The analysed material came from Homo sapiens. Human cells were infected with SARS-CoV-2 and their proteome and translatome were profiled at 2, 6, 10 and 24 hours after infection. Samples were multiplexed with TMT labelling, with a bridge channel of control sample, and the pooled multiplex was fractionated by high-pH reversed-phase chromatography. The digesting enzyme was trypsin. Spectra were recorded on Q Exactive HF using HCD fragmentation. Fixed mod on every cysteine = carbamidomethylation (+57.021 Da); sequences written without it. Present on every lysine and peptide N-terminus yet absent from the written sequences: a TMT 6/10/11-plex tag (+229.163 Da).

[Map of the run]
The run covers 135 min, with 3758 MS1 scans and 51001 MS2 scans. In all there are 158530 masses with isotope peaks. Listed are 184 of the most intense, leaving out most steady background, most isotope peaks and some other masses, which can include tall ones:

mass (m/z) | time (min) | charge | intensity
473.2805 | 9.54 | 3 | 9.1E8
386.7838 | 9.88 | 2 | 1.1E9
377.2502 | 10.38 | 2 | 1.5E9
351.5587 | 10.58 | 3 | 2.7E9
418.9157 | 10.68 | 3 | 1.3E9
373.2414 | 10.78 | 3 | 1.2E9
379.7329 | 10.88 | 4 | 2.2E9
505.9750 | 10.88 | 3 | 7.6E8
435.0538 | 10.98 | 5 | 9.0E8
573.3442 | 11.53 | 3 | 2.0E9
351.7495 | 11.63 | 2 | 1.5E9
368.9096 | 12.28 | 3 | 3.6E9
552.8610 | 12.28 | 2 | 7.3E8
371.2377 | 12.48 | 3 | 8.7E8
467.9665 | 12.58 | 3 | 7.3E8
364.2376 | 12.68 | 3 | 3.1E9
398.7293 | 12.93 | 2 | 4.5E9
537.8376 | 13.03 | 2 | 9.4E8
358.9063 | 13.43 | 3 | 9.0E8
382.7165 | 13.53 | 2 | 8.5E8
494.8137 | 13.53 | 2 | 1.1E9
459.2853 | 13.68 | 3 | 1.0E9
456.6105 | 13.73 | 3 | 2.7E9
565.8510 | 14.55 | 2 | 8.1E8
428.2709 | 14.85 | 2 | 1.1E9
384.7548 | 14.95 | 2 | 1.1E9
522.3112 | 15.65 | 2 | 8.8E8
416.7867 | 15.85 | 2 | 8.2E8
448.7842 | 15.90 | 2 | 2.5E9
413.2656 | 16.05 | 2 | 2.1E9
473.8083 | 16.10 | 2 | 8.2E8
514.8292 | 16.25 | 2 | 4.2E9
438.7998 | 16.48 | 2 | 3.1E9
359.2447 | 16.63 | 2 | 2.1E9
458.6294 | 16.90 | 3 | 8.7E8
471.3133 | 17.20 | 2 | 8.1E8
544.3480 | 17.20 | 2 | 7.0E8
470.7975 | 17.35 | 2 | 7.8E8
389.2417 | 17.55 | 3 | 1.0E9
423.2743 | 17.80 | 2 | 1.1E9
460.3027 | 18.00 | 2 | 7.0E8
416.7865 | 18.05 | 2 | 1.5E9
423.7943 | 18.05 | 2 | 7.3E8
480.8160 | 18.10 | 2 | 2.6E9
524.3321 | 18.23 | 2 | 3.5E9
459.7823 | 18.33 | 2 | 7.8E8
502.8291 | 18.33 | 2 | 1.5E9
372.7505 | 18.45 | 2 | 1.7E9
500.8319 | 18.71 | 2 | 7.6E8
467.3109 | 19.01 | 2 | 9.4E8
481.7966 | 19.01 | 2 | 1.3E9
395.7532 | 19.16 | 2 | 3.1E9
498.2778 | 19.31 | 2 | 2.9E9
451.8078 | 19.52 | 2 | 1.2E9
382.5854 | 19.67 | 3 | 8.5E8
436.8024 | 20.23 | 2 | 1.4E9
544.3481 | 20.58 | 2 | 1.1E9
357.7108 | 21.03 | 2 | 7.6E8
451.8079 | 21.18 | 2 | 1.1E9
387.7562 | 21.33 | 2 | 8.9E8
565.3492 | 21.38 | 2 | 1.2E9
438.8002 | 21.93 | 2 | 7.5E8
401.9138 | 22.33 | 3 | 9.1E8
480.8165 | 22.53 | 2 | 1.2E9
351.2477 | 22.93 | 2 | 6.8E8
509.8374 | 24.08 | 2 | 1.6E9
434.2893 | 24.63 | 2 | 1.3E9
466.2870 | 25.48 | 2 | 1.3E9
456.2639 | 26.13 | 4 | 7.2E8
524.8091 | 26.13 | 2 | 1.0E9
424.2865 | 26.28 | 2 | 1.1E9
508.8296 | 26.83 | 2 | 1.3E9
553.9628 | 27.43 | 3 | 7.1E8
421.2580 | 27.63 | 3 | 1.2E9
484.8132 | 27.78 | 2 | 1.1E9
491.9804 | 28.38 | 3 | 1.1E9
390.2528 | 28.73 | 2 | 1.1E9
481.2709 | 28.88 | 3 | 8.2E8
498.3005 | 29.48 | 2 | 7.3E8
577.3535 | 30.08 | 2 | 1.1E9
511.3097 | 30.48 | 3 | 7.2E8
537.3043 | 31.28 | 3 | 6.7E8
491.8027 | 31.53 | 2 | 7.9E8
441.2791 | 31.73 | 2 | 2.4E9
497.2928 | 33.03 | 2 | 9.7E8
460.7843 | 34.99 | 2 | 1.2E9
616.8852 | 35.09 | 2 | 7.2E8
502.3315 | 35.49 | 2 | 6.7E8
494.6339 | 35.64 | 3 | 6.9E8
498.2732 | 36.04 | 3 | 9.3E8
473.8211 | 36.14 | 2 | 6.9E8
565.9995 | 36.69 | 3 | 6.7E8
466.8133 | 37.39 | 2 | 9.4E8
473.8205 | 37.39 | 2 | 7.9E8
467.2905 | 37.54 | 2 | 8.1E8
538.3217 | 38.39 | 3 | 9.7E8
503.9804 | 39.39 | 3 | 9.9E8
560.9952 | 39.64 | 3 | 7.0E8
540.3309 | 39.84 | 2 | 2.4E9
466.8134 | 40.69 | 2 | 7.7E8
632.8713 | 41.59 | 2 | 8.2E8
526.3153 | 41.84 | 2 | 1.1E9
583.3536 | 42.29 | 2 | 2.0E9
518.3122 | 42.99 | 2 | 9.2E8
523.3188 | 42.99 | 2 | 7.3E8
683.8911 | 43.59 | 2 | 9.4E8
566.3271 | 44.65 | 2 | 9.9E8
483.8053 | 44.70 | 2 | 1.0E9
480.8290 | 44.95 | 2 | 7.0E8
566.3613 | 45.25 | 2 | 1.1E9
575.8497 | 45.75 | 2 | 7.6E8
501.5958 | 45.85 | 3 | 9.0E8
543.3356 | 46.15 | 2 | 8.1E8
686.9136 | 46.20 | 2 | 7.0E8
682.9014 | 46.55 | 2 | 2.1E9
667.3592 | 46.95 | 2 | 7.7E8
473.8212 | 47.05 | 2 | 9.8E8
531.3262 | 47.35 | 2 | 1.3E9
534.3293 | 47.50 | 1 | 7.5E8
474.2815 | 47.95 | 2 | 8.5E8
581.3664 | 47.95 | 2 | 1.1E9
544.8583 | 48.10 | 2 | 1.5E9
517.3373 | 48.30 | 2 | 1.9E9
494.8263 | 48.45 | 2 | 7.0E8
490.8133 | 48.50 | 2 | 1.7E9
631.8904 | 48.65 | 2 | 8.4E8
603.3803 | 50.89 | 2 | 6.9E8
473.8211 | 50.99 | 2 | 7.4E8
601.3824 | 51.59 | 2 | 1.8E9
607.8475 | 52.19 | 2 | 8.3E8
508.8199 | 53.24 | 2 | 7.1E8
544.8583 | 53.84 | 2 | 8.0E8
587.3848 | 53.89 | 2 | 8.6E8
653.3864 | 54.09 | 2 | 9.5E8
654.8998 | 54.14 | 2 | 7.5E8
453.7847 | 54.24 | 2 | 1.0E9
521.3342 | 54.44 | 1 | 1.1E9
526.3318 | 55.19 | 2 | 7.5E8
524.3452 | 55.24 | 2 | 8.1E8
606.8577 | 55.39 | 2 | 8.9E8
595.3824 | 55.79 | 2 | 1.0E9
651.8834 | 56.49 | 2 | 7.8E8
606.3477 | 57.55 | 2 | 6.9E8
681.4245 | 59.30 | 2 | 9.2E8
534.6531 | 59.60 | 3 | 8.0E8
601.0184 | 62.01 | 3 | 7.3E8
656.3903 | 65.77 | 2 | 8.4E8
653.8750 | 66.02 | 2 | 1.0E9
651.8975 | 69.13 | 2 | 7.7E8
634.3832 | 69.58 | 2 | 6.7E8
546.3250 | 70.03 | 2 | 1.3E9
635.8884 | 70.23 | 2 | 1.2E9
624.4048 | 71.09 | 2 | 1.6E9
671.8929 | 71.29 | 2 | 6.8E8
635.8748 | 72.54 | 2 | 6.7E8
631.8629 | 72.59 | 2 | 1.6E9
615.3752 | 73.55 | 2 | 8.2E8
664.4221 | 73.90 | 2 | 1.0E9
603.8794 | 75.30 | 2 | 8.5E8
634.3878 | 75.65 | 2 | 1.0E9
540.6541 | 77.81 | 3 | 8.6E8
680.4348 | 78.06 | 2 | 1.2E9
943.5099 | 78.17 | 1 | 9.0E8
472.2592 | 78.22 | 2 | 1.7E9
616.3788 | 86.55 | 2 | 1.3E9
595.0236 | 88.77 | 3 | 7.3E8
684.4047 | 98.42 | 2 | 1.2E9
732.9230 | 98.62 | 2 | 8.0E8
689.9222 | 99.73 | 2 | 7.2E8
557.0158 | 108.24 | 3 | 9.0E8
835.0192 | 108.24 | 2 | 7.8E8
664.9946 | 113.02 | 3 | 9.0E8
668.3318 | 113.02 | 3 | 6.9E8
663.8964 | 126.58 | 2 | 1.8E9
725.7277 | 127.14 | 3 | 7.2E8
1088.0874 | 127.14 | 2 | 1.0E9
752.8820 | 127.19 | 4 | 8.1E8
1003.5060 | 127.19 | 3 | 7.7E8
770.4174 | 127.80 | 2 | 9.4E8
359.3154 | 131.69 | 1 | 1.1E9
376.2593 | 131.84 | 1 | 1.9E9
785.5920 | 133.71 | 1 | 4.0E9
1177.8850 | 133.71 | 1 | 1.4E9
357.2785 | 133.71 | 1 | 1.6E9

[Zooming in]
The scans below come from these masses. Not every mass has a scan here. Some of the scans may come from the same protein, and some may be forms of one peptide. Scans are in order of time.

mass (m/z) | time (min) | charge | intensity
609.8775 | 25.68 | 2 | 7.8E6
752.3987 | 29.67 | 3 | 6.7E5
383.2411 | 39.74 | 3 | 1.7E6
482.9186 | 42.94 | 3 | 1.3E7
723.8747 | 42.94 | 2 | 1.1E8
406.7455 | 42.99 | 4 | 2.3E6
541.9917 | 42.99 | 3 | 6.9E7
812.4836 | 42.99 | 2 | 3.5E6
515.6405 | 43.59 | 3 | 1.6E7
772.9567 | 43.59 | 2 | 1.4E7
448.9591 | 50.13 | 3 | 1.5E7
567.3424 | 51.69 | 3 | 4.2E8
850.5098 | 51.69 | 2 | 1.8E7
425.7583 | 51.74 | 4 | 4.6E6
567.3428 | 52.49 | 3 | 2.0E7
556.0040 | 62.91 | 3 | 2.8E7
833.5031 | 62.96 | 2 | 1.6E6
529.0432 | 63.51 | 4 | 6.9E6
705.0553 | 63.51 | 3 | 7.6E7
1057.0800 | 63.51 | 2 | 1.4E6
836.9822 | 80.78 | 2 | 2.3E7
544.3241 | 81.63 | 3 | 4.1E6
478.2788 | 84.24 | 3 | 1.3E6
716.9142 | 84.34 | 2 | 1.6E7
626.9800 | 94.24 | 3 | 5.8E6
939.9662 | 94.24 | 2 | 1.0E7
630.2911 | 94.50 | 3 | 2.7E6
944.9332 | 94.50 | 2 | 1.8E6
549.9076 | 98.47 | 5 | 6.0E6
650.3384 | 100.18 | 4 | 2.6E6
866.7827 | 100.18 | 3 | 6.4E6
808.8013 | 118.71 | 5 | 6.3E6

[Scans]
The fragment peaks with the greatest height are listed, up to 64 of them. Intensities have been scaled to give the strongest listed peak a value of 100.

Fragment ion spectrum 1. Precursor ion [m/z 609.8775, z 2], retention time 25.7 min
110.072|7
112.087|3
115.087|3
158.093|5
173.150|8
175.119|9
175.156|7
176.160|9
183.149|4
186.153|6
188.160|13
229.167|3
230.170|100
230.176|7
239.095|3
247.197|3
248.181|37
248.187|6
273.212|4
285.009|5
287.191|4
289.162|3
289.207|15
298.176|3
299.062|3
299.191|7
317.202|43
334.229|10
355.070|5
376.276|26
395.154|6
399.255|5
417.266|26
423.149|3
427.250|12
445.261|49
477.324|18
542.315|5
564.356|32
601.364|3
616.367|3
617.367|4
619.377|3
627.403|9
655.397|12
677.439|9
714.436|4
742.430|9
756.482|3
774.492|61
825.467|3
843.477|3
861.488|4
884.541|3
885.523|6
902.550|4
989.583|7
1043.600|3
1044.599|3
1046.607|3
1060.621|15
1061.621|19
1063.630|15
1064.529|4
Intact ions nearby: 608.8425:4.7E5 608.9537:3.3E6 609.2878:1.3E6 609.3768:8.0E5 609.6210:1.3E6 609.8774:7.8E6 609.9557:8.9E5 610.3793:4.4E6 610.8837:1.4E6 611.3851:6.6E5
Ranked matches:
  SQPLSTK: probable, 85%
  SQPISTK: unlikely, 15%
These differ only by I and L, which have the same mass.
Protein: Inactive tyrosine-protein kinase 7 (PTK7, Q13308) (or a close relative)
Peak annotations (top candidate): cleaved tag 230.17, a1 289.21, PLS internal 298.18, b1 317.20, y1 376.28, a2 417.27, b2-H2O 427.25, b2 445.26, y2 477.32, b3 542.32, y3 564.36, parent-NH3++ 601.36, a4 627.40, b4 655.40, y4 677.44, a5 714.44, b5 742.43, y5-H2O 756.48, y5 774.49, b6-H2O 825.47, b6 843.48, y6-H2O 884.54, y6-NH3 885.52, y6 902.55

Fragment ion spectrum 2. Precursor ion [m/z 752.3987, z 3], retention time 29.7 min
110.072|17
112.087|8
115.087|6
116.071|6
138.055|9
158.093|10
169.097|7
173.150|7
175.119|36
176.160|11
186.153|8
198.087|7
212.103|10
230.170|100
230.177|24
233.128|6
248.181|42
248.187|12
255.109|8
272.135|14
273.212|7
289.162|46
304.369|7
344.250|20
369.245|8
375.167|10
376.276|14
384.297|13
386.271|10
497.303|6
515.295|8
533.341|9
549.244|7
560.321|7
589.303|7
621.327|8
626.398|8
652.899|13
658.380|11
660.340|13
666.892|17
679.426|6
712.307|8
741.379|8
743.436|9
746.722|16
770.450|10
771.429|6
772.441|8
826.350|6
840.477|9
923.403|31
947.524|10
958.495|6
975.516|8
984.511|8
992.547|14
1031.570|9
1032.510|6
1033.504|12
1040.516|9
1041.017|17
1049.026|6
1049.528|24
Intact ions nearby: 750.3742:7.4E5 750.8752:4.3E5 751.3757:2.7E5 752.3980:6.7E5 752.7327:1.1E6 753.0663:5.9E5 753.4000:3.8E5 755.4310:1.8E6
Ranked matches:
  RQQEGFKPNYMENR: confident, 99%
Protein: Paraspeckle component 1 (PSPC1, Q8WXF1)
Peak annotations: R-NH3 immonium 112.09, y1-NH3 158.09, y1 175.12, cleaved tag 230.17, y2-NH3 272.14, y2 289.16, PNY internal 375.17, b1 386.27, b2-NH3 497.30, y4 549.24, b7-NH3++ 658.38, b7++ 666.89, y5 712.31, a4 743.44, parent-NH3+++ 746.72, b4 771.43, b9++ 772.44, y6 826.35, y7 923.40, a6 947.52, b6-NH3 958.50, b6 975.52

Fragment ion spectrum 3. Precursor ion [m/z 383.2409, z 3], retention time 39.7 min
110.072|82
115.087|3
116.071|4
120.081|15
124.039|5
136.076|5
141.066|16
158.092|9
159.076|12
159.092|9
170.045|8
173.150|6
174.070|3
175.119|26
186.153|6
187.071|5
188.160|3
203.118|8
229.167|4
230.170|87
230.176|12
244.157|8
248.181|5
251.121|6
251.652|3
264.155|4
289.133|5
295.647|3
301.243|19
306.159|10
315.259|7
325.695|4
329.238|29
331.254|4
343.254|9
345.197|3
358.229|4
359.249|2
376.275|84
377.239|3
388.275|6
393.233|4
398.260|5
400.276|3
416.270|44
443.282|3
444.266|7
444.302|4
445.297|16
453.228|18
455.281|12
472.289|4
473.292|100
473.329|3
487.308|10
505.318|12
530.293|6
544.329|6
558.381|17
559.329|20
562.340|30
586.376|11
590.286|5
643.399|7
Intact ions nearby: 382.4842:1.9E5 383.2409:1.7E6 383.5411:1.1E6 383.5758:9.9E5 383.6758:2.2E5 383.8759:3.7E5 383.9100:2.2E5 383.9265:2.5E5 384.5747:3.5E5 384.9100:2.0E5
Ranked matches:
  VSGLGEK: confident, 99%
Protein: Filamin-A (FLNA, P21333)
Peak annotations: GE-CO internal 159.08, GE internal 187.07, cleaved tag 230.17, y2-H2O++ 244.16, a1 301.24, b1 329.24, y1-NH3 359.25, y1 376.28, parent-H2O+++ 377.24, a2 388.28, b2-H2O 398.26, b2 416.27, a3 445.30, b3-H2O 455.28, b3 473.29, y2-H2O 487.31, y2 505.32, y3-H2O 544.33, a4 558.38, y3 562.34, b4 586.38, b5 643.40

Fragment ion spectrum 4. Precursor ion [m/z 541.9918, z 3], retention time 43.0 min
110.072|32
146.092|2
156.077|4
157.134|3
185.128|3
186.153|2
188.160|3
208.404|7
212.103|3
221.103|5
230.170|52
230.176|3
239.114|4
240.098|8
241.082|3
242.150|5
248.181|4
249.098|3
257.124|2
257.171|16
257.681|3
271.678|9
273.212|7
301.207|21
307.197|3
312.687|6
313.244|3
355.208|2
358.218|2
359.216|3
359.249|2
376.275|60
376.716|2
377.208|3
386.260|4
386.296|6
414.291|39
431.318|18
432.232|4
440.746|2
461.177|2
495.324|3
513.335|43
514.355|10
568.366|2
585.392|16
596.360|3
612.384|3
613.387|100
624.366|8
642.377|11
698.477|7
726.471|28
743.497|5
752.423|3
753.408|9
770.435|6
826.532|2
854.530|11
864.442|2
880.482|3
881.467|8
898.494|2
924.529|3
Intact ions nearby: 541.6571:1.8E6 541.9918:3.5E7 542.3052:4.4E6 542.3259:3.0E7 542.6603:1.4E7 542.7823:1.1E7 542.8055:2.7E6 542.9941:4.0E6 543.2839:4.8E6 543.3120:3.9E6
Ranked matches:
  ALQALQQEHK: confident, 99%
Protein: Vacuolar protein-sorting-associated protein 25 (VPS25, Q9BRG1)
Peak annotations: H immonium 110.07, AL-CO internal 157.13, AL internal 185.13, cleaved tag 230.17, LQ internal 242.15, QQ internal 257.12, y2++ 257.17, a1 273.21, b1 301.21, y3-H2O++ 312.69, y1-NH3 359.25, y1 376.28, y4-H2O++ 376.72, y4-NH3++ 377.21, a2 386.30, b2 414.29, y5-H2O++ 440.75, y2-H2O 495.32, y2 513.34, a3 514.36, a4 585.39, b4-NH3 596.36, b4 613.39, y3-H2O 624.37, y3 642.38, a5 698.48, b5 726.47, y4-H2O 752.42, y4-NH3 753.41, y4 770.44, a6 826.53, b6 854.53, y5-H2O 880.48, y5-NH3 881.47, y5 898.49

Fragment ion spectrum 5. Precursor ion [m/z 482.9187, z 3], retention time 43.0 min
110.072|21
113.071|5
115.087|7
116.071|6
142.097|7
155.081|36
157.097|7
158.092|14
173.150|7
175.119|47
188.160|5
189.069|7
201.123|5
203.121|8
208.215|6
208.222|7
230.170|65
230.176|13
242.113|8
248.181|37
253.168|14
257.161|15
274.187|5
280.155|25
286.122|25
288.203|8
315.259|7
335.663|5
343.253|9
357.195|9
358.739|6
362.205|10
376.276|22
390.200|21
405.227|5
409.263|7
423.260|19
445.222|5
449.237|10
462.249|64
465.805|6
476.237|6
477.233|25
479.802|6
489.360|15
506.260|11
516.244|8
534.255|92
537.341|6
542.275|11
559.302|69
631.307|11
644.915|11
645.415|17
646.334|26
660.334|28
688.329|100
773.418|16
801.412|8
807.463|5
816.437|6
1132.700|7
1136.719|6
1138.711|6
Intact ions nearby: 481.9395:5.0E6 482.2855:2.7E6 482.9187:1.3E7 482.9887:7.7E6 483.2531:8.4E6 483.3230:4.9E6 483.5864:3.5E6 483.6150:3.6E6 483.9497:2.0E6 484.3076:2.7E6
Ranked matches:
  CSGPGLSPGMVR: confident, 99%
Protein: Filamin-A (FLNA, P21333)
Peak annotations: GP internal 155.08, y1-NH3 158.09, y1 175.12, GM internal 189.07, LS internal 201.12, cleaved tag 230.17, SGP internal 242.11, y2-NH3 257.16, y2 274.19, y5++ 280.16, PGM internal 286.12, a1 362.21, b1 390.20, y3 405.23, y4-NH3 445.22, a2 449.24, y4 462.25, b2 477.23, a3 506.26, b3-H2O 516.24, b3 534.26, y5-NH3 542.28, y5 559.30, b4 631.31, y6 646.33, a5 660.33, b5 688.33, a6 773.42, b6 801.41, y8 816.44

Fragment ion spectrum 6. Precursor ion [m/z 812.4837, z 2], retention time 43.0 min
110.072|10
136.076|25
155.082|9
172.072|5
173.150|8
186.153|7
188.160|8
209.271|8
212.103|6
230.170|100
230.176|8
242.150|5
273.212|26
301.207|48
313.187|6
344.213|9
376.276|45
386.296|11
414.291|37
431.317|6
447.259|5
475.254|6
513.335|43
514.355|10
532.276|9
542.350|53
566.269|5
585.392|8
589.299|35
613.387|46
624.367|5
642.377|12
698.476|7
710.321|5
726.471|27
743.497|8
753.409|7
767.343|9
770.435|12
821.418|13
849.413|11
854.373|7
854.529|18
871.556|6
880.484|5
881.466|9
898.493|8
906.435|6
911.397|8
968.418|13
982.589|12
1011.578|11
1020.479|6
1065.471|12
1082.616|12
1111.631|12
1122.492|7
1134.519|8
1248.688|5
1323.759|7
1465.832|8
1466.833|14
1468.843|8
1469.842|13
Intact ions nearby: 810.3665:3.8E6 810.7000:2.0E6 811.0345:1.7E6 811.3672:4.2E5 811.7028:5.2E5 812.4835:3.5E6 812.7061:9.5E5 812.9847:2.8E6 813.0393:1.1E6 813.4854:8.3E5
The same neutral mass as scan 4, at another charge and at about the same time. The peaks in common include that scan's b4, b5, b6, y1, y2, y3, y4 and y5.
Ranked matches:
  ALQALQQEHK: confident, 99%
Protein: Vacuolar protein-sorting-associated protein 25 (VPS25, Q9BRG1)
Peak annotations: H immonium 110.07, cleaved tag 230.17, LQ internal 242.15, a1 273.21, b1 301.21, LQA internal 313.19, y1 376.28, a2 386.30, b2 414.29, y2 513.34, a3 514.36, b3 542.35, a4 585.39, b4 613.39, y3-H2O 624.37, y3 642.38, a5 698.48, b5 726.47, y4-NH3 753.41, y4 770.44, b6 854.53, y5-H2O 880.48, y5-NH3 881.47, y5 898.49, b7 982.59, y6 1011.58, y7 1082.62, b8 1111.63, b9 1248.69, y9 1323.76

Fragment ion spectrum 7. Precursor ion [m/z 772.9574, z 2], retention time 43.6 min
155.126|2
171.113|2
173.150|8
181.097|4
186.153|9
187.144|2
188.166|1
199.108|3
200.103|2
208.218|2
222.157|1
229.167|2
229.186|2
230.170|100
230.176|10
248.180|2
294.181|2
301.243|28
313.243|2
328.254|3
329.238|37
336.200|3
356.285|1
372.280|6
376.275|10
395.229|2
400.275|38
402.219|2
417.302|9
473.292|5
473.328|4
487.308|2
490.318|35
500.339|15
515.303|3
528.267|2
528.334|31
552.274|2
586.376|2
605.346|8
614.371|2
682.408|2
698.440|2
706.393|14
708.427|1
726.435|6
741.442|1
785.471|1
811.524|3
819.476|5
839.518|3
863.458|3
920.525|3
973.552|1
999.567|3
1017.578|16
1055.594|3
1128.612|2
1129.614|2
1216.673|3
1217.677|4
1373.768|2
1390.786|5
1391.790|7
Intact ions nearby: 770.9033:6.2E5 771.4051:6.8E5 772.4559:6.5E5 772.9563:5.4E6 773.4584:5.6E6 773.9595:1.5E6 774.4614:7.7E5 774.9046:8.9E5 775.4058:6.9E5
Ranked matches:
  VAQPTITDNK: confident, 99%
Protein: Filamin-A (FLNA, P21333)
Peak annotations: PT-CO internal 171.11, PT-H2O internal 181.10, PT internal 199.11, AQ internal 200.10, cleaved tag 230.17, a1 301.24, b1 329.24, a2 372.28, y1 376.28, b2 400.28, y2-NH3 473.29, y2 490.32, a3 500.34, PTITD internal 528.27, b3 528.33, y3 605.35, a5 698.44, y4 706.39, b5-H2O 708.43, b5 726.44, a6 811.52, y5 819.48, b6 839.52, y6 920.53, y7-H2O 999.57, y7 1017.58, b8 1055.59, y8-NH3 1128.61, y8-NH3 M+1 1129.61, y9 1216.67, y9 M+1 1217.68

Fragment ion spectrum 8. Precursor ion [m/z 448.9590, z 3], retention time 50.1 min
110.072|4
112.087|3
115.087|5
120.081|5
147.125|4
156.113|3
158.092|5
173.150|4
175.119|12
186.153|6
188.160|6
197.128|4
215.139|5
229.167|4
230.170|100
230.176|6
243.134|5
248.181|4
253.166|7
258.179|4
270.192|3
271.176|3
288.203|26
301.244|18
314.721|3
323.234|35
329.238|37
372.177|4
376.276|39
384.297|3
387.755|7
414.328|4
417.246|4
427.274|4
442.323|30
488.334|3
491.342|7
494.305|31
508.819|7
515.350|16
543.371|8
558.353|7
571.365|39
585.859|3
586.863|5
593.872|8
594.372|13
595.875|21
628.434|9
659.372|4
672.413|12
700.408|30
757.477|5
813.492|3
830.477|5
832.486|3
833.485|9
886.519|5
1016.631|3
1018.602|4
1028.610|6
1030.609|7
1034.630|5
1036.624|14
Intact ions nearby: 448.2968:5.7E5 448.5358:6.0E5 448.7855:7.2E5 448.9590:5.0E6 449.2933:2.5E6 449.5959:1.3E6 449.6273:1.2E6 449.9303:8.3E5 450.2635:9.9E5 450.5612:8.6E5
Ranked matches:
  VLEELRK: probable, 95%
Protein: Vacuolar protein-sorting-associated protein 25 (VPS25, Q9BRG1) (or a close relative)
Peak annotations: R-NH3 immonium 112.09, LE-CO internal 215.14, cleaved tag 230.17, LE internal 243.13, y2-NH3++ 258.18, LR internal 270.19, a1 301.24, y3-NH3++ 314.72, y3++ 323.23, b1 329.24, LEE internal 372.18, y1 376.28, y4++ 387.76, a2 414.33, b2 442.32, y6++ 508.82, y2-NH3 515.35, a3 543.37, b3 571.37, y3-NH3 628.43, a4 672.41, b4 700.41, y4-NH3 757.48, b5 813.49, y5-NH3 886.52, y6 1016.63

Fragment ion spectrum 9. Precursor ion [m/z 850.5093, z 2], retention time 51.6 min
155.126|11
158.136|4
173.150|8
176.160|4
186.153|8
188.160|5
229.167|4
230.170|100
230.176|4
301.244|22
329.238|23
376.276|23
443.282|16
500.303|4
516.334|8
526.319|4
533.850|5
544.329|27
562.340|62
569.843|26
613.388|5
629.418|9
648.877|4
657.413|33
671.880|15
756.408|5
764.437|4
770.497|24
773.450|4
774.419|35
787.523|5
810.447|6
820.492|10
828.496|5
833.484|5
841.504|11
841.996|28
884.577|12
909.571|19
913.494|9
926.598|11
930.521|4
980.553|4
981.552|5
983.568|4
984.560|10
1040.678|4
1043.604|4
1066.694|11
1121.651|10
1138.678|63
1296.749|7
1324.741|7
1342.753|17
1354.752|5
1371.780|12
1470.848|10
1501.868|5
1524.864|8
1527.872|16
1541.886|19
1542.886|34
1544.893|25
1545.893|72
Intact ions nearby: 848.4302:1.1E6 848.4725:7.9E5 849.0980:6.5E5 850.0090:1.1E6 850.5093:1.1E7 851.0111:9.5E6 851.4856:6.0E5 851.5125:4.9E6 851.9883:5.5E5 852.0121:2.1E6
Ranked matches:
  VNTLIRPDGEK: confident, 99%
Protein: Large ribosomal subunit protein uL23 (RPL23A, P62750)
Peak annotations: cleaved tag 230.17, a1 301.24, b1 329.24, y1 376.28, b2 443.28, a3 516.33, b3-H2O 526.32, b3 544.33, y3 562.34, b8++ 569.84, a4 629.42, b4 657.41, y5-H2O 756.41, b5 770.50, y5 774.42, parent-H2O++ 841.50, parent-NH3++ 842.00, b6-NH3 909.57, y6-NH3 913.49, b6 926.60, y6 930.52, y7 1043.60, b8-NH3 1121.65, b8 1138.68, a10 1296.75, b10 1324.74, y10-NH3 1354.75, y10 1371.78

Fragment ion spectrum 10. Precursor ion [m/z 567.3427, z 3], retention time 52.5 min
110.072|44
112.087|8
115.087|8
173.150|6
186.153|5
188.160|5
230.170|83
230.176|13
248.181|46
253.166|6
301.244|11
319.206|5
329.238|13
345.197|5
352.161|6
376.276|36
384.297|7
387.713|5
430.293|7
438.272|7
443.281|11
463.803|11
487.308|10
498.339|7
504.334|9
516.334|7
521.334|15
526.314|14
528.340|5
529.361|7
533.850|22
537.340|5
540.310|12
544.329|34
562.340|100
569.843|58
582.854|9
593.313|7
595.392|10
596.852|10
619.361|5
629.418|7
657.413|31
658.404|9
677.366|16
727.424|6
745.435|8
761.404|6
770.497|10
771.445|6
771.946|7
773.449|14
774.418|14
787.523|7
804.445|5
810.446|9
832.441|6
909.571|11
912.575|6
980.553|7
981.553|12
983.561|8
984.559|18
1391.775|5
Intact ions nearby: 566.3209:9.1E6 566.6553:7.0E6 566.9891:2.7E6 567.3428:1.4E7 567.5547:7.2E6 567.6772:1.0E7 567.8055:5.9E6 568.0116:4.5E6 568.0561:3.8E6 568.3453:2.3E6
The same neutral mass as scan 9, in a different charge state. The peaks in common include scan 9's b2, b3, b4, b5, b8++, y1, y3 and y5.
Ranked matches:
  VNTLIRPDGEK: confident, 99%
Protein: Large ribosomal subunit protein uL23 (RPL23A, P62750)
Peak annotations: R-NH3 immonium 112.09, cleaved tag 230.17, y2++ 253.17, a1 301.24, b1 329.24, y1 376.28, y5++ 387.71, b2 443.28, b6++ 463.80, y2-H2O 487.31, a3 516.33, b3-H2O 526.31, b3 544.33, y3 562.34, b8++ 569.84, a4 629.42, b4 657.41, y4 677.37, b5 770.50, y5 774.42, b6-NH3 909.57

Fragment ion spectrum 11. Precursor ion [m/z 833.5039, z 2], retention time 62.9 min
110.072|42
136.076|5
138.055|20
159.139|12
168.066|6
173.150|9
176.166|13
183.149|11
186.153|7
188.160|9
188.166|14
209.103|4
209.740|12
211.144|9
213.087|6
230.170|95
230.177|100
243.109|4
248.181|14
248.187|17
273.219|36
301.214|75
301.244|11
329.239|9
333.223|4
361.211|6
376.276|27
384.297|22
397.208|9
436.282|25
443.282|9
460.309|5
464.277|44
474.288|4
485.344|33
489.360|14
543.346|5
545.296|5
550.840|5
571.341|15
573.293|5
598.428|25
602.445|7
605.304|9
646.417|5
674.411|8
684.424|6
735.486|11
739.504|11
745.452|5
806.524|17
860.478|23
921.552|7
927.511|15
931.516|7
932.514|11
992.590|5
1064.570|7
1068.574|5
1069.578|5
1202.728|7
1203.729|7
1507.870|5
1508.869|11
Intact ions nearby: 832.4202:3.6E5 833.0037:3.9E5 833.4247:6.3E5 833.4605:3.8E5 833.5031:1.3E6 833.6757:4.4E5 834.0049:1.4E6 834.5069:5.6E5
Ranked matches:
  VNQIQDHLLK: confident, 99%
Protein: TBC1 domain family member 5 (TBC1D5, Q92609)
Peak annotations: H immonium 110.07, cleaved tag 230.17, a1 301.24, b1 329.24, y1 376.28, b2 443.28, y2 489.36, a3 543.35, b3 571.34, y3 602.45, b4 684.42, y4 739.50, b6 927.51, b7 1064.57

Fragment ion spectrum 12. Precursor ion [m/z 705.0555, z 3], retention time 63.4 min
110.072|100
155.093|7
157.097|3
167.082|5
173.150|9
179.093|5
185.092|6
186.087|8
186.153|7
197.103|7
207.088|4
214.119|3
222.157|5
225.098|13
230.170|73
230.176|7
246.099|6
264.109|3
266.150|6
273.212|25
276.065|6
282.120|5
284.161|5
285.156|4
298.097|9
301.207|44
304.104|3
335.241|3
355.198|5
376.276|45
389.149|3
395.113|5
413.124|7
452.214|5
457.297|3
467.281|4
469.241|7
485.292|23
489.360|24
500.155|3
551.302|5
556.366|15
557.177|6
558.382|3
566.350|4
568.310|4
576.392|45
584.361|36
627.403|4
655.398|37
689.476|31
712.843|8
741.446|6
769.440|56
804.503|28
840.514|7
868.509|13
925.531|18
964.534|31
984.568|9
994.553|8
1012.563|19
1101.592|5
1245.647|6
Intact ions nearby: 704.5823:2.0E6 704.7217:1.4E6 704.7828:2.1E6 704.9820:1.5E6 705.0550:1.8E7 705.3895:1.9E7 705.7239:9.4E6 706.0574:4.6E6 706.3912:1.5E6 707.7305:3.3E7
Ranked matches:
  APSVANVGSHCDLSLK: confident, 99%
Protein: Filamin-A (FLNA, P21333)
Peak annotations: H immonium 110.07, VG internal 157.10, PS-H2O internal 167.08, PS internal 185.09, AN internal 186.09, SH-CO internal 197.10, SH-H2O internal 207.09, NV internal 214.12, SH internal 225.10, cleaved tag 230.17, GSH-H2O internal 264.11, PSV-H2O internal 266.15, a1 273.21, CD internal 276.07, GSH internal 282.12, PSV internal 284.16, VAN internal 285.16, HC internal 298.10, b1 301.21, PSVA internal 355.20, y1 376.28, CDL internal 389.15, HCD internal 413.12, a3 457.30, b3-H2O 467.28, PSVAN internal 469.24, b3 485.29, y2 489.36, SHCD internal 500.16, y7++ 551.30, a4 556.37, y3-H2O 558.38, b4-H2O 566.35, PSVANV internal 568.31, y3 576.39, b4 584.36, a5 627.40, b5 655.40, y4 689.48, b12++ 712.84, a6 741.45, b6 769.44, y5 804.50, a7 840.51, b7 868.51, b8 925.53, y6 964.53, a9 984.57, b9-H2O 994.55, b9 1012.56, y7 1101.59, y9 1245.65

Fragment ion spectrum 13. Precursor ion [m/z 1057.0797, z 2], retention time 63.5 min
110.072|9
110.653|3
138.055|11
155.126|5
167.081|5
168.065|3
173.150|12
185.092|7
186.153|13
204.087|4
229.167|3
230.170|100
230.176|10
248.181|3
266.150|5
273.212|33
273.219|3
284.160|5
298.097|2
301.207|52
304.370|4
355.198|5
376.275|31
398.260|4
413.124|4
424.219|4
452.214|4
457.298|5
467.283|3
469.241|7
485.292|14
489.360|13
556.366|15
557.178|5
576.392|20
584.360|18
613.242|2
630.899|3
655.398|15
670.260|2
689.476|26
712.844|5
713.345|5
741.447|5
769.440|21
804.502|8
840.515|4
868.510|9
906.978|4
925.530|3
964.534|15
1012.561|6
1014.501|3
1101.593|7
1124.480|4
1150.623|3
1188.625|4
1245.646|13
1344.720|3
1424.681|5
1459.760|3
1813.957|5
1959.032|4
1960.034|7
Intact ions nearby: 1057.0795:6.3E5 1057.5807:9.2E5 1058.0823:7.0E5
Same neutral mass as scan 12, at another charge and at about the same time. Shared peaks include scan 12's y1, y2, y3, y4, y5, y6, y7 and y9.
Ranked matches:
  APSVANVGSHCDLSLK: confident, 99%
Protein: Filamin-A (FLNA, P21333)
Peak annotations: H immonium 110.07, PS-H2O internal 167.08, PS internal 185.09, cleaved tag 230.17, PSV-H2O internal 266.15, a1 273.21, PSV internal 284.16, HC internal 298.10, b1 301.21, PSVA internal 355.20, y1 376.28, b2 398.26, HCD internal 413.12, a3 457.30, b3-H2O 467.28, PSVAN internal 469.24, b3 485.29, y2 489.36, a4 556.37, y3 576.39, b4 584.36, b5 655.40, y4 689.48, b12++ 712.84, b12++ M+1 713.35, a6 741.45, b6 769.44, y5 804.50, a7 840.52, b7 868.51, y15++ 906.98, b8 925.53, y6 964.53, b9 1012.56, y7 1101.59, y8 1188.63, y9 1245.65, y10 1344.72, b12 1424.68

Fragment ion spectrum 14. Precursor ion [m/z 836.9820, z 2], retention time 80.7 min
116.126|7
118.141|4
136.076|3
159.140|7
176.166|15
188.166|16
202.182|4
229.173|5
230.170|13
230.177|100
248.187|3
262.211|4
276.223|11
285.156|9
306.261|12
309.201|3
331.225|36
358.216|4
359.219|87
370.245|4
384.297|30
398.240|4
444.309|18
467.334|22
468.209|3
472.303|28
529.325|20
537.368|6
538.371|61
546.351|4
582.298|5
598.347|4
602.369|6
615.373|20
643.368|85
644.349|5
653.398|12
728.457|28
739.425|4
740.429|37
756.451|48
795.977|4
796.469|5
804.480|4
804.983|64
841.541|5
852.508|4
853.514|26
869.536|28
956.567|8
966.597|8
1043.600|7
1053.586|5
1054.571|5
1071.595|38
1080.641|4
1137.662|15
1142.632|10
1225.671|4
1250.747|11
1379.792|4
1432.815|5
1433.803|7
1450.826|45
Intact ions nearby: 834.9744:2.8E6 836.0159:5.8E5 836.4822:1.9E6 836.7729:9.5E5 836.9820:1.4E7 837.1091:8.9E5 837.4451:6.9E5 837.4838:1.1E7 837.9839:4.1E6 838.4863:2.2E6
Ranked matches: no peptide assigned

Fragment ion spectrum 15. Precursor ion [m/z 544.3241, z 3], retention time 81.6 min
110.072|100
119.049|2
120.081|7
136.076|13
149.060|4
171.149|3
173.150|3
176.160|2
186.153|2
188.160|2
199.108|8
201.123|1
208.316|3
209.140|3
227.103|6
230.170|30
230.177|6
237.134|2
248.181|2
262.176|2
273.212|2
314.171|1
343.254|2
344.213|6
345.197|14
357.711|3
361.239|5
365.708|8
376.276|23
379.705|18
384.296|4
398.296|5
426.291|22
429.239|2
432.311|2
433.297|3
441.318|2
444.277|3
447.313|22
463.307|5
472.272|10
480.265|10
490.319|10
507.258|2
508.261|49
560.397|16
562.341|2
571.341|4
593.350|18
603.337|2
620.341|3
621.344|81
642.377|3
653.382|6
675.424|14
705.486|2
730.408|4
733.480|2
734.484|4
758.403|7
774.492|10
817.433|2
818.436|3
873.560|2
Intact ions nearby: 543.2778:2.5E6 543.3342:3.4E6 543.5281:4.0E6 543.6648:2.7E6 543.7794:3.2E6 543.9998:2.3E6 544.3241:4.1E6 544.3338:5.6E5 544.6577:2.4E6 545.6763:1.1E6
Ranked matches:
  DYIHVVDLAK: confident, 99%
Protein: UDP-glucose 4-epimerase (GALE, Q14376)
Peak annotations: H immonium 110.07, Y immonium 136.08, HV-CO internal 209.14, cleaved tag 230.17, HV internal 237.13, VVD internal 314.17, b1 345.20, y1 376.28, b4++ 379.71, b5++ 429.24, y2 447.31, a2 480.27, b2 508.26, y3 560.40, a3 593.35, b3-H2O 603.34, b3 621.34, y4 675.42, a4 730.41, b4 758.40, y5 774.49, y6 873.56

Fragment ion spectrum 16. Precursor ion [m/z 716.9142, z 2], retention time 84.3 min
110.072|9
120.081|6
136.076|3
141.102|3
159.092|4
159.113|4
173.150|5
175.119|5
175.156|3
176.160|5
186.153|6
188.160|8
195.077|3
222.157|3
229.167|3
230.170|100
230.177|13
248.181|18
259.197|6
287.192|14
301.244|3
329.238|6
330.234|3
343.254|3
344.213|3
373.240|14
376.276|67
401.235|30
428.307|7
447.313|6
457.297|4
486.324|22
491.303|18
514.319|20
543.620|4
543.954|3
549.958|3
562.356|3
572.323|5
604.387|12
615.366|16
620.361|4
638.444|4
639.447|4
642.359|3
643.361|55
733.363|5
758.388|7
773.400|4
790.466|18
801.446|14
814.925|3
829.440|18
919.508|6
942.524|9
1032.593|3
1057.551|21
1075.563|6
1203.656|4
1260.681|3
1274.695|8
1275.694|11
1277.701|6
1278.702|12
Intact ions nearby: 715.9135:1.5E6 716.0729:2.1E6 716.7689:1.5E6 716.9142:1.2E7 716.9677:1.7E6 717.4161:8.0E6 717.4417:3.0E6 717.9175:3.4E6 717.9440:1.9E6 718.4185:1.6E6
Ranked matches:
  GNLEWLDK: confident, 99%
Protein: Vacuolar protein-sorting-associated protein 25 (VPS25, Q9BRG1)
Peak annotations: W immonium 159.09, cleaved tag 230.17, a1 259.20, b1 287.19, a2 373.24, y1 376.28, b2 401.24, a3 486.32, y2 491.30, b3 514.32, y3 604.39, a4 615.37, b4 643.36, y4 790.47, a5 801.45, b5 829.44, y5 919.51, b6 942.52, y6 1032.59, b7 1057.55

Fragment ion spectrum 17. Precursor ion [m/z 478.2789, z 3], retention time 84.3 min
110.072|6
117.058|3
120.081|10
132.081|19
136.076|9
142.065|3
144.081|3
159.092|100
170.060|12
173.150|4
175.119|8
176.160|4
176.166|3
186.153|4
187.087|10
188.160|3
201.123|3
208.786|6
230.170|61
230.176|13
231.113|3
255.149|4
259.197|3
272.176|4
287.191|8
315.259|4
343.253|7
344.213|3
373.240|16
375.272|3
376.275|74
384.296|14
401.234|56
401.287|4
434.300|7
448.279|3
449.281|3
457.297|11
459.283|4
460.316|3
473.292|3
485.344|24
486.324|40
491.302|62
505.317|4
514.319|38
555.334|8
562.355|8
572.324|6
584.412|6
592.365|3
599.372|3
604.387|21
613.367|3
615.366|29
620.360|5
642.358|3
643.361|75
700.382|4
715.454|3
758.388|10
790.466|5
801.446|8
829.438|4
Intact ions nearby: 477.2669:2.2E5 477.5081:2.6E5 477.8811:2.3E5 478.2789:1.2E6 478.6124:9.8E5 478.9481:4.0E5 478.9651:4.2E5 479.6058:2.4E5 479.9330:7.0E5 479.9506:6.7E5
Same neutral mass as scan 16, in a different charge state and at about the same time. Recurring here: that scan's b2, b3, b4, b5, y1, y2, y3 and y4.
Ranked matches:
  GNLEWLDK: confident, 99%
Protein: Vacuolar protein-sorting-associated protein 25 (VPS25, Q9BRG1)
Peak annotations: W immonium 159.09, cleaved tag 230.17, a1 259.20, b1 287.19, a2 373.24, y1 376.28, b2 401.23, y2-H2O 473.29, a3 486.32, y2 491.30, b3 514.32, y3 604.39, a4 615.37, b4 643.36, y4 790.47, a5 801.45, b5 829.44

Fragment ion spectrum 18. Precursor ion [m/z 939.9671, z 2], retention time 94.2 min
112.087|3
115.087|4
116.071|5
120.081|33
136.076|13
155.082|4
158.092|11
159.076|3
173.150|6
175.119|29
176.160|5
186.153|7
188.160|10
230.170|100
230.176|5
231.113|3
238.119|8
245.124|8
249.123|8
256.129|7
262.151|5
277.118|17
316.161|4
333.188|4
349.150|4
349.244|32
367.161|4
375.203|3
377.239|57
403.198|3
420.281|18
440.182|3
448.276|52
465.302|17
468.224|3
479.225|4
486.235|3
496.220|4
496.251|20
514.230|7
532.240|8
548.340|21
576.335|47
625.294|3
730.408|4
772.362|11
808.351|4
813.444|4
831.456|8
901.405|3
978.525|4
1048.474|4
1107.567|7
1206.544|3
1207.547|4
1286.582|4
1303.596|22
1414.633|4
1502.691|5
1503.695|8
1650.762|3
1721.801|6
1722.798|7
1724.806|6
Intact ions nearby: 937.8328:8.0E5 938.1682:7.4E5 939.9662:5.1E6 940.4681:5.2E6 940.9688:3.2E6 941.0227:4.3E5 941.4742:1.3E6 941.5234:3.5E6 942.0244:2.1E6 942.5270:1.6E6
Ranked matches:
  FAQPGTFEFEYASR: confident, 99%
Protein: Paraspeckle component 1 (PSPC1, Q8WXF1)
Peak annotations: R-NH3 immonium 112.09, F immonium 120.08, Y immonium 136.08, PG internal 155.08, y1-NH3 158.09, GT internal 159.08, y1 175.12, cleaved tag 230.17, TF-H2O internal 231.11, PGT-H2O internal 238.12, y2-NH3 245.12, TF internal 249.12, PGT internal 256.13, y2 262.15, FE internal 277.12, y3-NH3 316.16, y3 333.19, a1 349.24, b1 377.24, PGTF internal 403.20, a2 420.28, FEY internal 440.18, b2 448.28, y4-NH3 479.23, y4 496.25, PGTFE internal 532.24, a3 548.34, b3 576.34, y5 625.29, b5 730.41, y6 772.36, b6-H2O 813.44, b6 831.46, y7 901.41, b7 978.53, y8 1048.47, b8 1107.57, y10 1206.54, y10 M+1 1207.55, y11 1303.60, y12-NH3 1414.63, y13 1502.69, y13 M+1 1503.70

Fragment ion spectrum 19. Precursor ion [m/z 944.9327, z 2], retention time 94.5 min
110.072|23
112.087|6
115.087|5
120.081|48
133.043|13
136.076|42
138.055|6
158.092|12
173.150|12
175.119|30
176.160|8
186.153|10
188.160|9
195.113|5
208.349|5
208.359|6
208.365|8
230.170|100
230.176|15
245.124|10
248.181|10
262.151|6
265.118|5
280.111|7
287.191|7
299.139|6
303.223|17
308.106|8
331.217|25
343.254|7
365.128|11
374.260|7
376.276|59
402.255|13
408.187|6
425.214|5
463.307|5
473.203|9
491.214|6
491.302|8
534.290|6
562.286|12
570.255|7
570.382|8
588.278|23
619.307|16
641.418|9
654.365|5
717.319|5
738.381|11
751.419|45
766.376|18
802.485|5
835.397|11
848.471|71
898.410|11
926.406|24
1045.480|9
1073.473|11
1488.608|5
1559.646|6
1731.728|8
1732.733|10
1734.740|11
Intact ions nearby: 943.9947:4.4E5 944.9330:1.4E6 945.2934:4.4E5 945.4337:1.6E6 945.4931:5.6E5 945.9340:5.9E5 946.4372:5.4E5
Ranked matches:
  TACGFCFVEYYSR: confident, 99%
Protein: Nuclear cap-binding protein subunit 2 (NCBP2, P52298)
Peak annotations: R-NH3 immonium 112.09, F immonium 120.08, C(cam) immonium 133.04, Y immonium 136.08, y1-NH3 158.09, y1 175.12, cleaved tag 230.17, y2-NH3 245.12, y2 262.15, a1 303.22, b1 331.22, CGF internal 365.13, a2 374.26, b2 402.26, y3-NH3 408.19, y3 425.21, a3 534.29, b3 562.29, y4 588.28, b4 619.31, y5 717.32, a5 738.38, b5 766.38, a6 898.41, b6 926.41, a7 1045.48, b7 1073.47

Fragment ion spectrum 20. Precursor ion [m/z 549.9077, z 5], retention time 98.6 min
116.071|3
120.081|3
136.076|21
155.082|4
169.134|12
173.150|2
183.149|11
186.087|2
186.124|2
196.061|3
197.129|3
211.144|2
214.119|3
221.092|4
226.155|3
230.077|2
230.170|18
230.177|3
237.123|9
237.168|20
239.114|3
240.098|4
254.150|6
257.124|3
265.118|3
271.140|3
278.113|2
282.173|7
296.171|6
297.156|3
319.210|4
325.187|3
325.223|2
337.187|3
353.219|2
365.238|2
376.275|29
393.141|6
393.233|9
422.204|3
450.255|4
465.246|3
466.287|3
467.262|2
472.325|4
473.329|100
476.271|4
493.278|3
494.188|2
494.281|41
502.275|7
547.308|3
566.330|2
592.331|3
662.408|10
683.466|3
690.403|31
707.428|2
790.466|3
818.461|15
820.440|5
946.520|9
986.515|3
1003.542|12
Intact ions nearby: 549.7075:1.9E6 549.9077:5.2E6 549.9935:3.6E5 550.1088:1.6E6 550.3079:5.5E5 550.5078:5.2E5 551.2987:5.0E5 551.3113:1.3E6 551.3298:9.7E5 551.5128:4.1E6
Ranked matches:
  YTPVQQGPVGVNVTYGGDPIPK selected as M+1: probable, 90%
Protein: Filamin-A (FLNA, P21333)
Peak annotations: Y immonium 136.08, GP internal 155.08, PV-CO internal 169.13, PI-CO internal 183.15, QG internal 186.09, VN-CO internal 186.12, PV internal 197.13, PI internal 211.14, VN internal 214.12, YG internal 221.09, GGD internal 230.08, cleaved tag 230.17, TY-CO internal 237.12, y2++ 237.17, GPV internal 254.15, QQ internal 257.12, TY internal 265.12, GVN internal 271.14, YGG internal 278.11, PVQ internal 325.19, PVGV internal 353.22, a1 365.24, y1 376.28, YGGD internal 393.14, b1 393.23, a2 466.29, PVGVN internal 467.26, y2 473.33, b2-H2O 476.27, b2 494.28, PVGVNV internal 566.33, a4 662.41, y4 683.47, b4 690.40, a5 790.47, b5 818.46, b6 946.52, b7-NH3 986.52, b7 1003.54

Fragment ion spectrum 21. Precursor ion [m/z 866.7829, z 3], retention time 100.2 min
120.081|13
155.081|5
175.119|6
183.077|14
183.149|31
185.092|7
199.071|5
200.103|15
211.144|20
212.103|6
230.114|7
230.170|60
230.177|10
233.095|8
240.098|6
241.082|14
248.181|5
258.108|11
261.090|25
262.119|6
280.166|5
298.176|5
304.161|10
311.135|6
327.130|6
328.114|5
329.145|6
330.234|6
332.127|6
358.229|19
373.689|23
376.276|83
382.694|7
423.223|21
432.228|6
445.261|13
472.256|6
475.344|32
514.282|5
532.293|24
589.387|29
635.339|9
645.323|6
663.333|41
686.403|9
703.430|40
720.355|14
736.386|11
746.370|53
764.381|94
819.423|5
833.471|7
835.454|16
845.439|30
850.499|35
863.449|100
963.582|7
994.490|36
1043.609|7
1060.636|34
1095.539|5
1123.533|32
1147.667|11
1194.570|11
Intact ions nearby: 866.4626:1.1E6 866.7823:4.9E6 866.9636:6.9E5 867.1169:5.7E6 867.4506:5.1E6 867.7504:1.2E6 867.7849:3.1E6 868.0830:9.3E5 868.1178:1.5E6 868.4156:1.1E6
Ranked matches:
  QSSMTVMEAQESPLFNNVK: confident, 99%
Protein: Vacuolar protein-sorting-associated protein 25 (VPS25, Q9BRG1)
Peak annotations: F immonium 120.08, PL-CO internal 183.15, SP internal 185.09, AQ internal 200.10, PL internal 211.14, QE-CO internal 230.11, cleaved tag 230.17, MT internal 233.10, QE-H2O internal 240.10, QE internal 258.11, ME internal 261.09, FN internal 262.12, SPL-H2O internal 280.17, SPL internal 298.18, EAQ-H2O internal 311.14, EAQ internal 329.15, a1 330.23, MEA internal 332.13, b1 358.23, y1 376.28, b2 445.26, PLFN internal 472.26, y2 475.34, b3-H2O 514.28, b3 532.29, y3 589.39, a4 635.34, b4-H2O 645.32, b4 663.33, y4-NH3 686.40, y4 703.43, a5 736.39, b5-H2O 746.37, b5 764.38, y5-NH3 833.47, a6 835.45, b6-H2O 845.44, y5 850.50, b6 863.45, y6 963.58, b7 994.49, y7-NH3 1043.61, y7 1060.64, a8 1095.54, b8 1123.53, y8 1147.67, b9 1194.57

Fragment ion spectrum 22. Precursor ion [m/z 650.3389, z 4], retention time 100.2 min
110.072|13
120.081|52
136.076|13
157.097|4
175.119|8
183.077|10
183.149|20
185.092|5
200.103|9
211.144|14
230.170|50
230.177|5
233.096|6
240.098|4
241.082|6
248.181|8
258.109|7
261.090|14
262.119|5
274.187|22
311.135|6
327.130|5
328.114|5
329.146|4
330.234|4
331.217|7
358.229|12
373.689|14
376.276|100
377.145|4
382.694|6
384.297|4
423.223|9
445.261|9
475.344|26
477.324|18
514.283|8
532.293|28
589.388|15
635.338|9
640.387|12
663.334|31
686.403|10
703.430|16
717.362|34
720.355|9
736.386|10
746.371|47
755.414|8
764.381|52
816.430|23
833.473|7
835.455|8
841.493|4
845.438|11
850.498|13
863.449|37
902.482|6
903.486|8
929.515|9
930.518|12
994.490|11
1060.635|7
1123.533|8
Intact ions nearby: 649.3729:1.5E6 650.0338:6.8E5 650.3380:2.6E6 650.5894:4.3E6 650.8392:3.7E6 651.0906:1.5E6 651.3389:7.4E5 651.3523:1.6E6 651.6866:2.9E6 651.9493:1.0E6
The same neutral mass as scan 21, in a different charge state and at about the same time. Shared peaks include that scan's b7, b8, y1, y2, y3, y4, y5 and y7.
Ranked matches:
  QSSMTVMEAQESPLFNNVK: confident, 99%
Protein: Vacuolar protein-sorting-associated protein 25 (VPS25, Q9BRG1)
Peak annotations: F immonium 120.08, SP-CO internal 157.10, PL-CO internal 183.15, SP internal 185.09, AQ internal 200.10, PL internal 211.14, cleaved tag 230.17, MT internal 233.10, QE-H2O internal 240.10, QE internal 258.11, ME internal 261.09, FN internal 262.12, EAQ-H2O internal 311.14, EAQ internal 329.15, a1 330.23, b1 358.23, y1 376.28, b2 445.26, y2 475.34, b3-H2O 514.28, b3 532.29, y3 589.39, a4 635.34, b4 663.33, y4-NH3 686.40, y4 703.43, a5 736.39, b5-H2O 746.37, b5 764.38, y5-NH3 833.47, a6 835.46, b6-H2O 845.44, y5 850.50, b6 863.45, b7 994.49, y7 1060.64, b8 1123.53

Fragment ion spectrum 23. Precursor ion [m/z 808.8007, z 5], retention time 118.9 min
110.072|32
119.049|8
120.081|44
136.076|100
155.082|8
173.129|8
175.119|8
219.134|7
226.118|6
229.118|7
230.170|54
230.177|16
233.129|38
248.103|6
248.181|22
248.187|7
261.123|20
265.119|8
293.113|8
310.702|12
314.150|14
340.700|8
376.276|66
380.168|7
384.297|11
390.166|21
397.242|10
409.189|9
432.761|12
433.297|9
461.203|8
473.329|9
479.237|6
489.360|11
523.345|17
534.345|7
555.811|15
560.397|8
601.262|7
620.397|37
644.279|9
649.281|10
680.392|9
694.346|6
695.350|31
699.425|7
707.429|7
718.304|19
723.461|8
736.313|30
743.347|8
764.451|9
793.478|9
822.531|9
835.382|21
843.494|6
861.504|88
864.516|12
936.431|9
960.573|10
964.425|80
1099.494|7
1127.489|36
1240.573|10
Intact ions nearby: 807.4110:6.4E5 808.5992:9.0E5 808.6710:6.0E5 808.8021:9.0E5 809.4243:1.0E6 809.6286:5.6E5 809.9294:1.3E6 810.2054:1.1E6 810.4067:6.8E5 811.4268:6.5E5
Ranked matches:
  DGSCSVEYIPYEAGTYSLNVTYGGHQVPGSPFK selected as M+2: probable, 90%
Protein: Filamin-A (FLNA, P21333)
Peak annotations: H immonium 110.07, F immonium 120.08, Y immonium 136.08, PG internal 155.08, VE internal 229.12, cleaved tag 230.17, PY-CO internal 233.13, PY internal 261.12, TY internal 265.12, EY internal 293.11, y3++ 310.70, y1 376.28, GGHQ internal 380.17, PYE internal 390.17, PYEA internal 461.20, y2 523.35, y3 620.40, b4 649.28, y4 707.43, b5-H2O 718.30, b5 736.31, y5 764.45, b6 835.38, y6-H2O 843.49, y6 861.50, a7 936.43, y7 960.57, b7 964.43, a8 1099.49, b8 1127.49, b9 1240.57

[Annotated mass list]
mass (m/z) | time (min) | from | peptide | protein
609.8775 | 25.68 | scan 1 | SQPLSTK | PTK7 (or a close relative)
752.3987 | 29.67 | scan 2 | RQQEGFKPNYMENR | PSPC1
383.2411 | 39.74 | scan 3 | VSGLGEK | FLNA
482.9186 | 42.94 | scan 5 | CSGPGLSPGMVR | FLNA
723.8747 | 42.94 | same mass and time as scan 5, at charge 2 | CSGPGLSPGMVR | FLNA
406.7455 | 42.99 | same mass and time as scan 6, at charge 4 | ALQALQQEHK | VPS25
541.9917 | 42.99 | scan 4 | ALQALQQEHK | VPS25
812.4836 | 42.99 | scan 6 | ALQALQQEHK | VPS25
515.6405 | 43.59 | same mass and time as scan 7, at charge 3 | VAQPTITDNK | FLNA
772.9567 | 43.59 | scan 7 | VAQPTITDNK | FLNA
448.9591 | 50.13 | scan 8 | VLEELRK | VPS25 (or a close relative)
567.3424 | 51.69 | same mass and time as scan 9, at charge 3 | VNTLIRPDGEK | RPL23A
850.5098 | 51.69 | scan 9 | VNTLIRPDGEK | RPL23A
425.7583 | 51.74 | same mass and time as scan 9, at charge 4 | VNTLIRPDGEK | RPL23A
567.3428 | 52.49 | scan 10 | VNTLIRPDGEK | RPL23A
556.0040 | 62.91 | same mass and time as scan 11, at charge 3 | VNQIQDHLLK | TBC1D5
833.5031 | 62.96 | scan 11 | VNQIQDHLLK | TBC1D5
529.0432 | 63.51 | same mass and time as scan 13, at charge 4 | APSVANVGSHCDLSLK | FLNA
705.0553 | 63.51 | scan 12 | APSVANVGSHCDLSLK | FLNA
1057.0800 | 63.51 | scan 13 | APSVANVGSHCDLSLK | FLNA
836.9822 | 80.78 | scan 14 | unassigned | -
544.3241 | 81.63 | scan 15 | DYIHVVDLAK | GALE
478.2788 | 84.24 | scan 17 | GNLEWLDK | VPS25
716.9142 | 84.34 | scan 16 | GNLEWLDK | VPS25
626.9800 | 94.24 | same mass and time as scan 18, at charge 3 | FAQPGTFEFEYASR | PSPC1
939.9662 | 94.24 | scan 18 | FAQPGTFEFEYASR | PSPC1
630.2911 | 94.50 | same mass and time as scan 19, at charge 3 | TACGFCFVEYYSR | NCBP2
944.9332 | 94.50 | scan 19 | TACGFCFVEYYSR | NCBP2
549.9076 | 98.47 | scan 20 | YTPVQQGPVGVNVTYGGDPIPK selected as M+1 | FLNA
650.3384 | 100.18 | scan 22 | QSSMTVMEAQESPLFNNVK | VPS25
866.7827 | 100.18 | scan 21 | QSSMTVMEAQESPLFNNVK | VPS25
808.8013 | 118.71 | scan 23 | DGSCSVEYIPYEAGTYSLNVTYGGHQVPGSPFK selected as M+2 | FLNA

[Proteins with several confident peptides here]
- Scans 2 and 18: 2 peptides of Paraspeckle component 1 (PSPC1, Q8WXF1). These scans cover residues 265-278 and 374-387 of its 523 residues.
- Scans 3, 5, 7, 12, 13, 20 and 23: 6 peptides of Filamin-A (FLNA, P21333). These scans cover residues 937-958, 976-982, 1407-1439, 1453-1464, 1815-1824 and 2150-2165 of its 2647 residues.
- Scans 4, 6, 8, 16, 17, 21 and 22: 4 peptides of Vacuolar protein-sorting-associated protein 25 (VPS25, Q9BRG1). These scans cover residues 46-64, 77-83, 85-92 and 152-161 of its 176 residues. 1 of the peptides could also come from a close relative.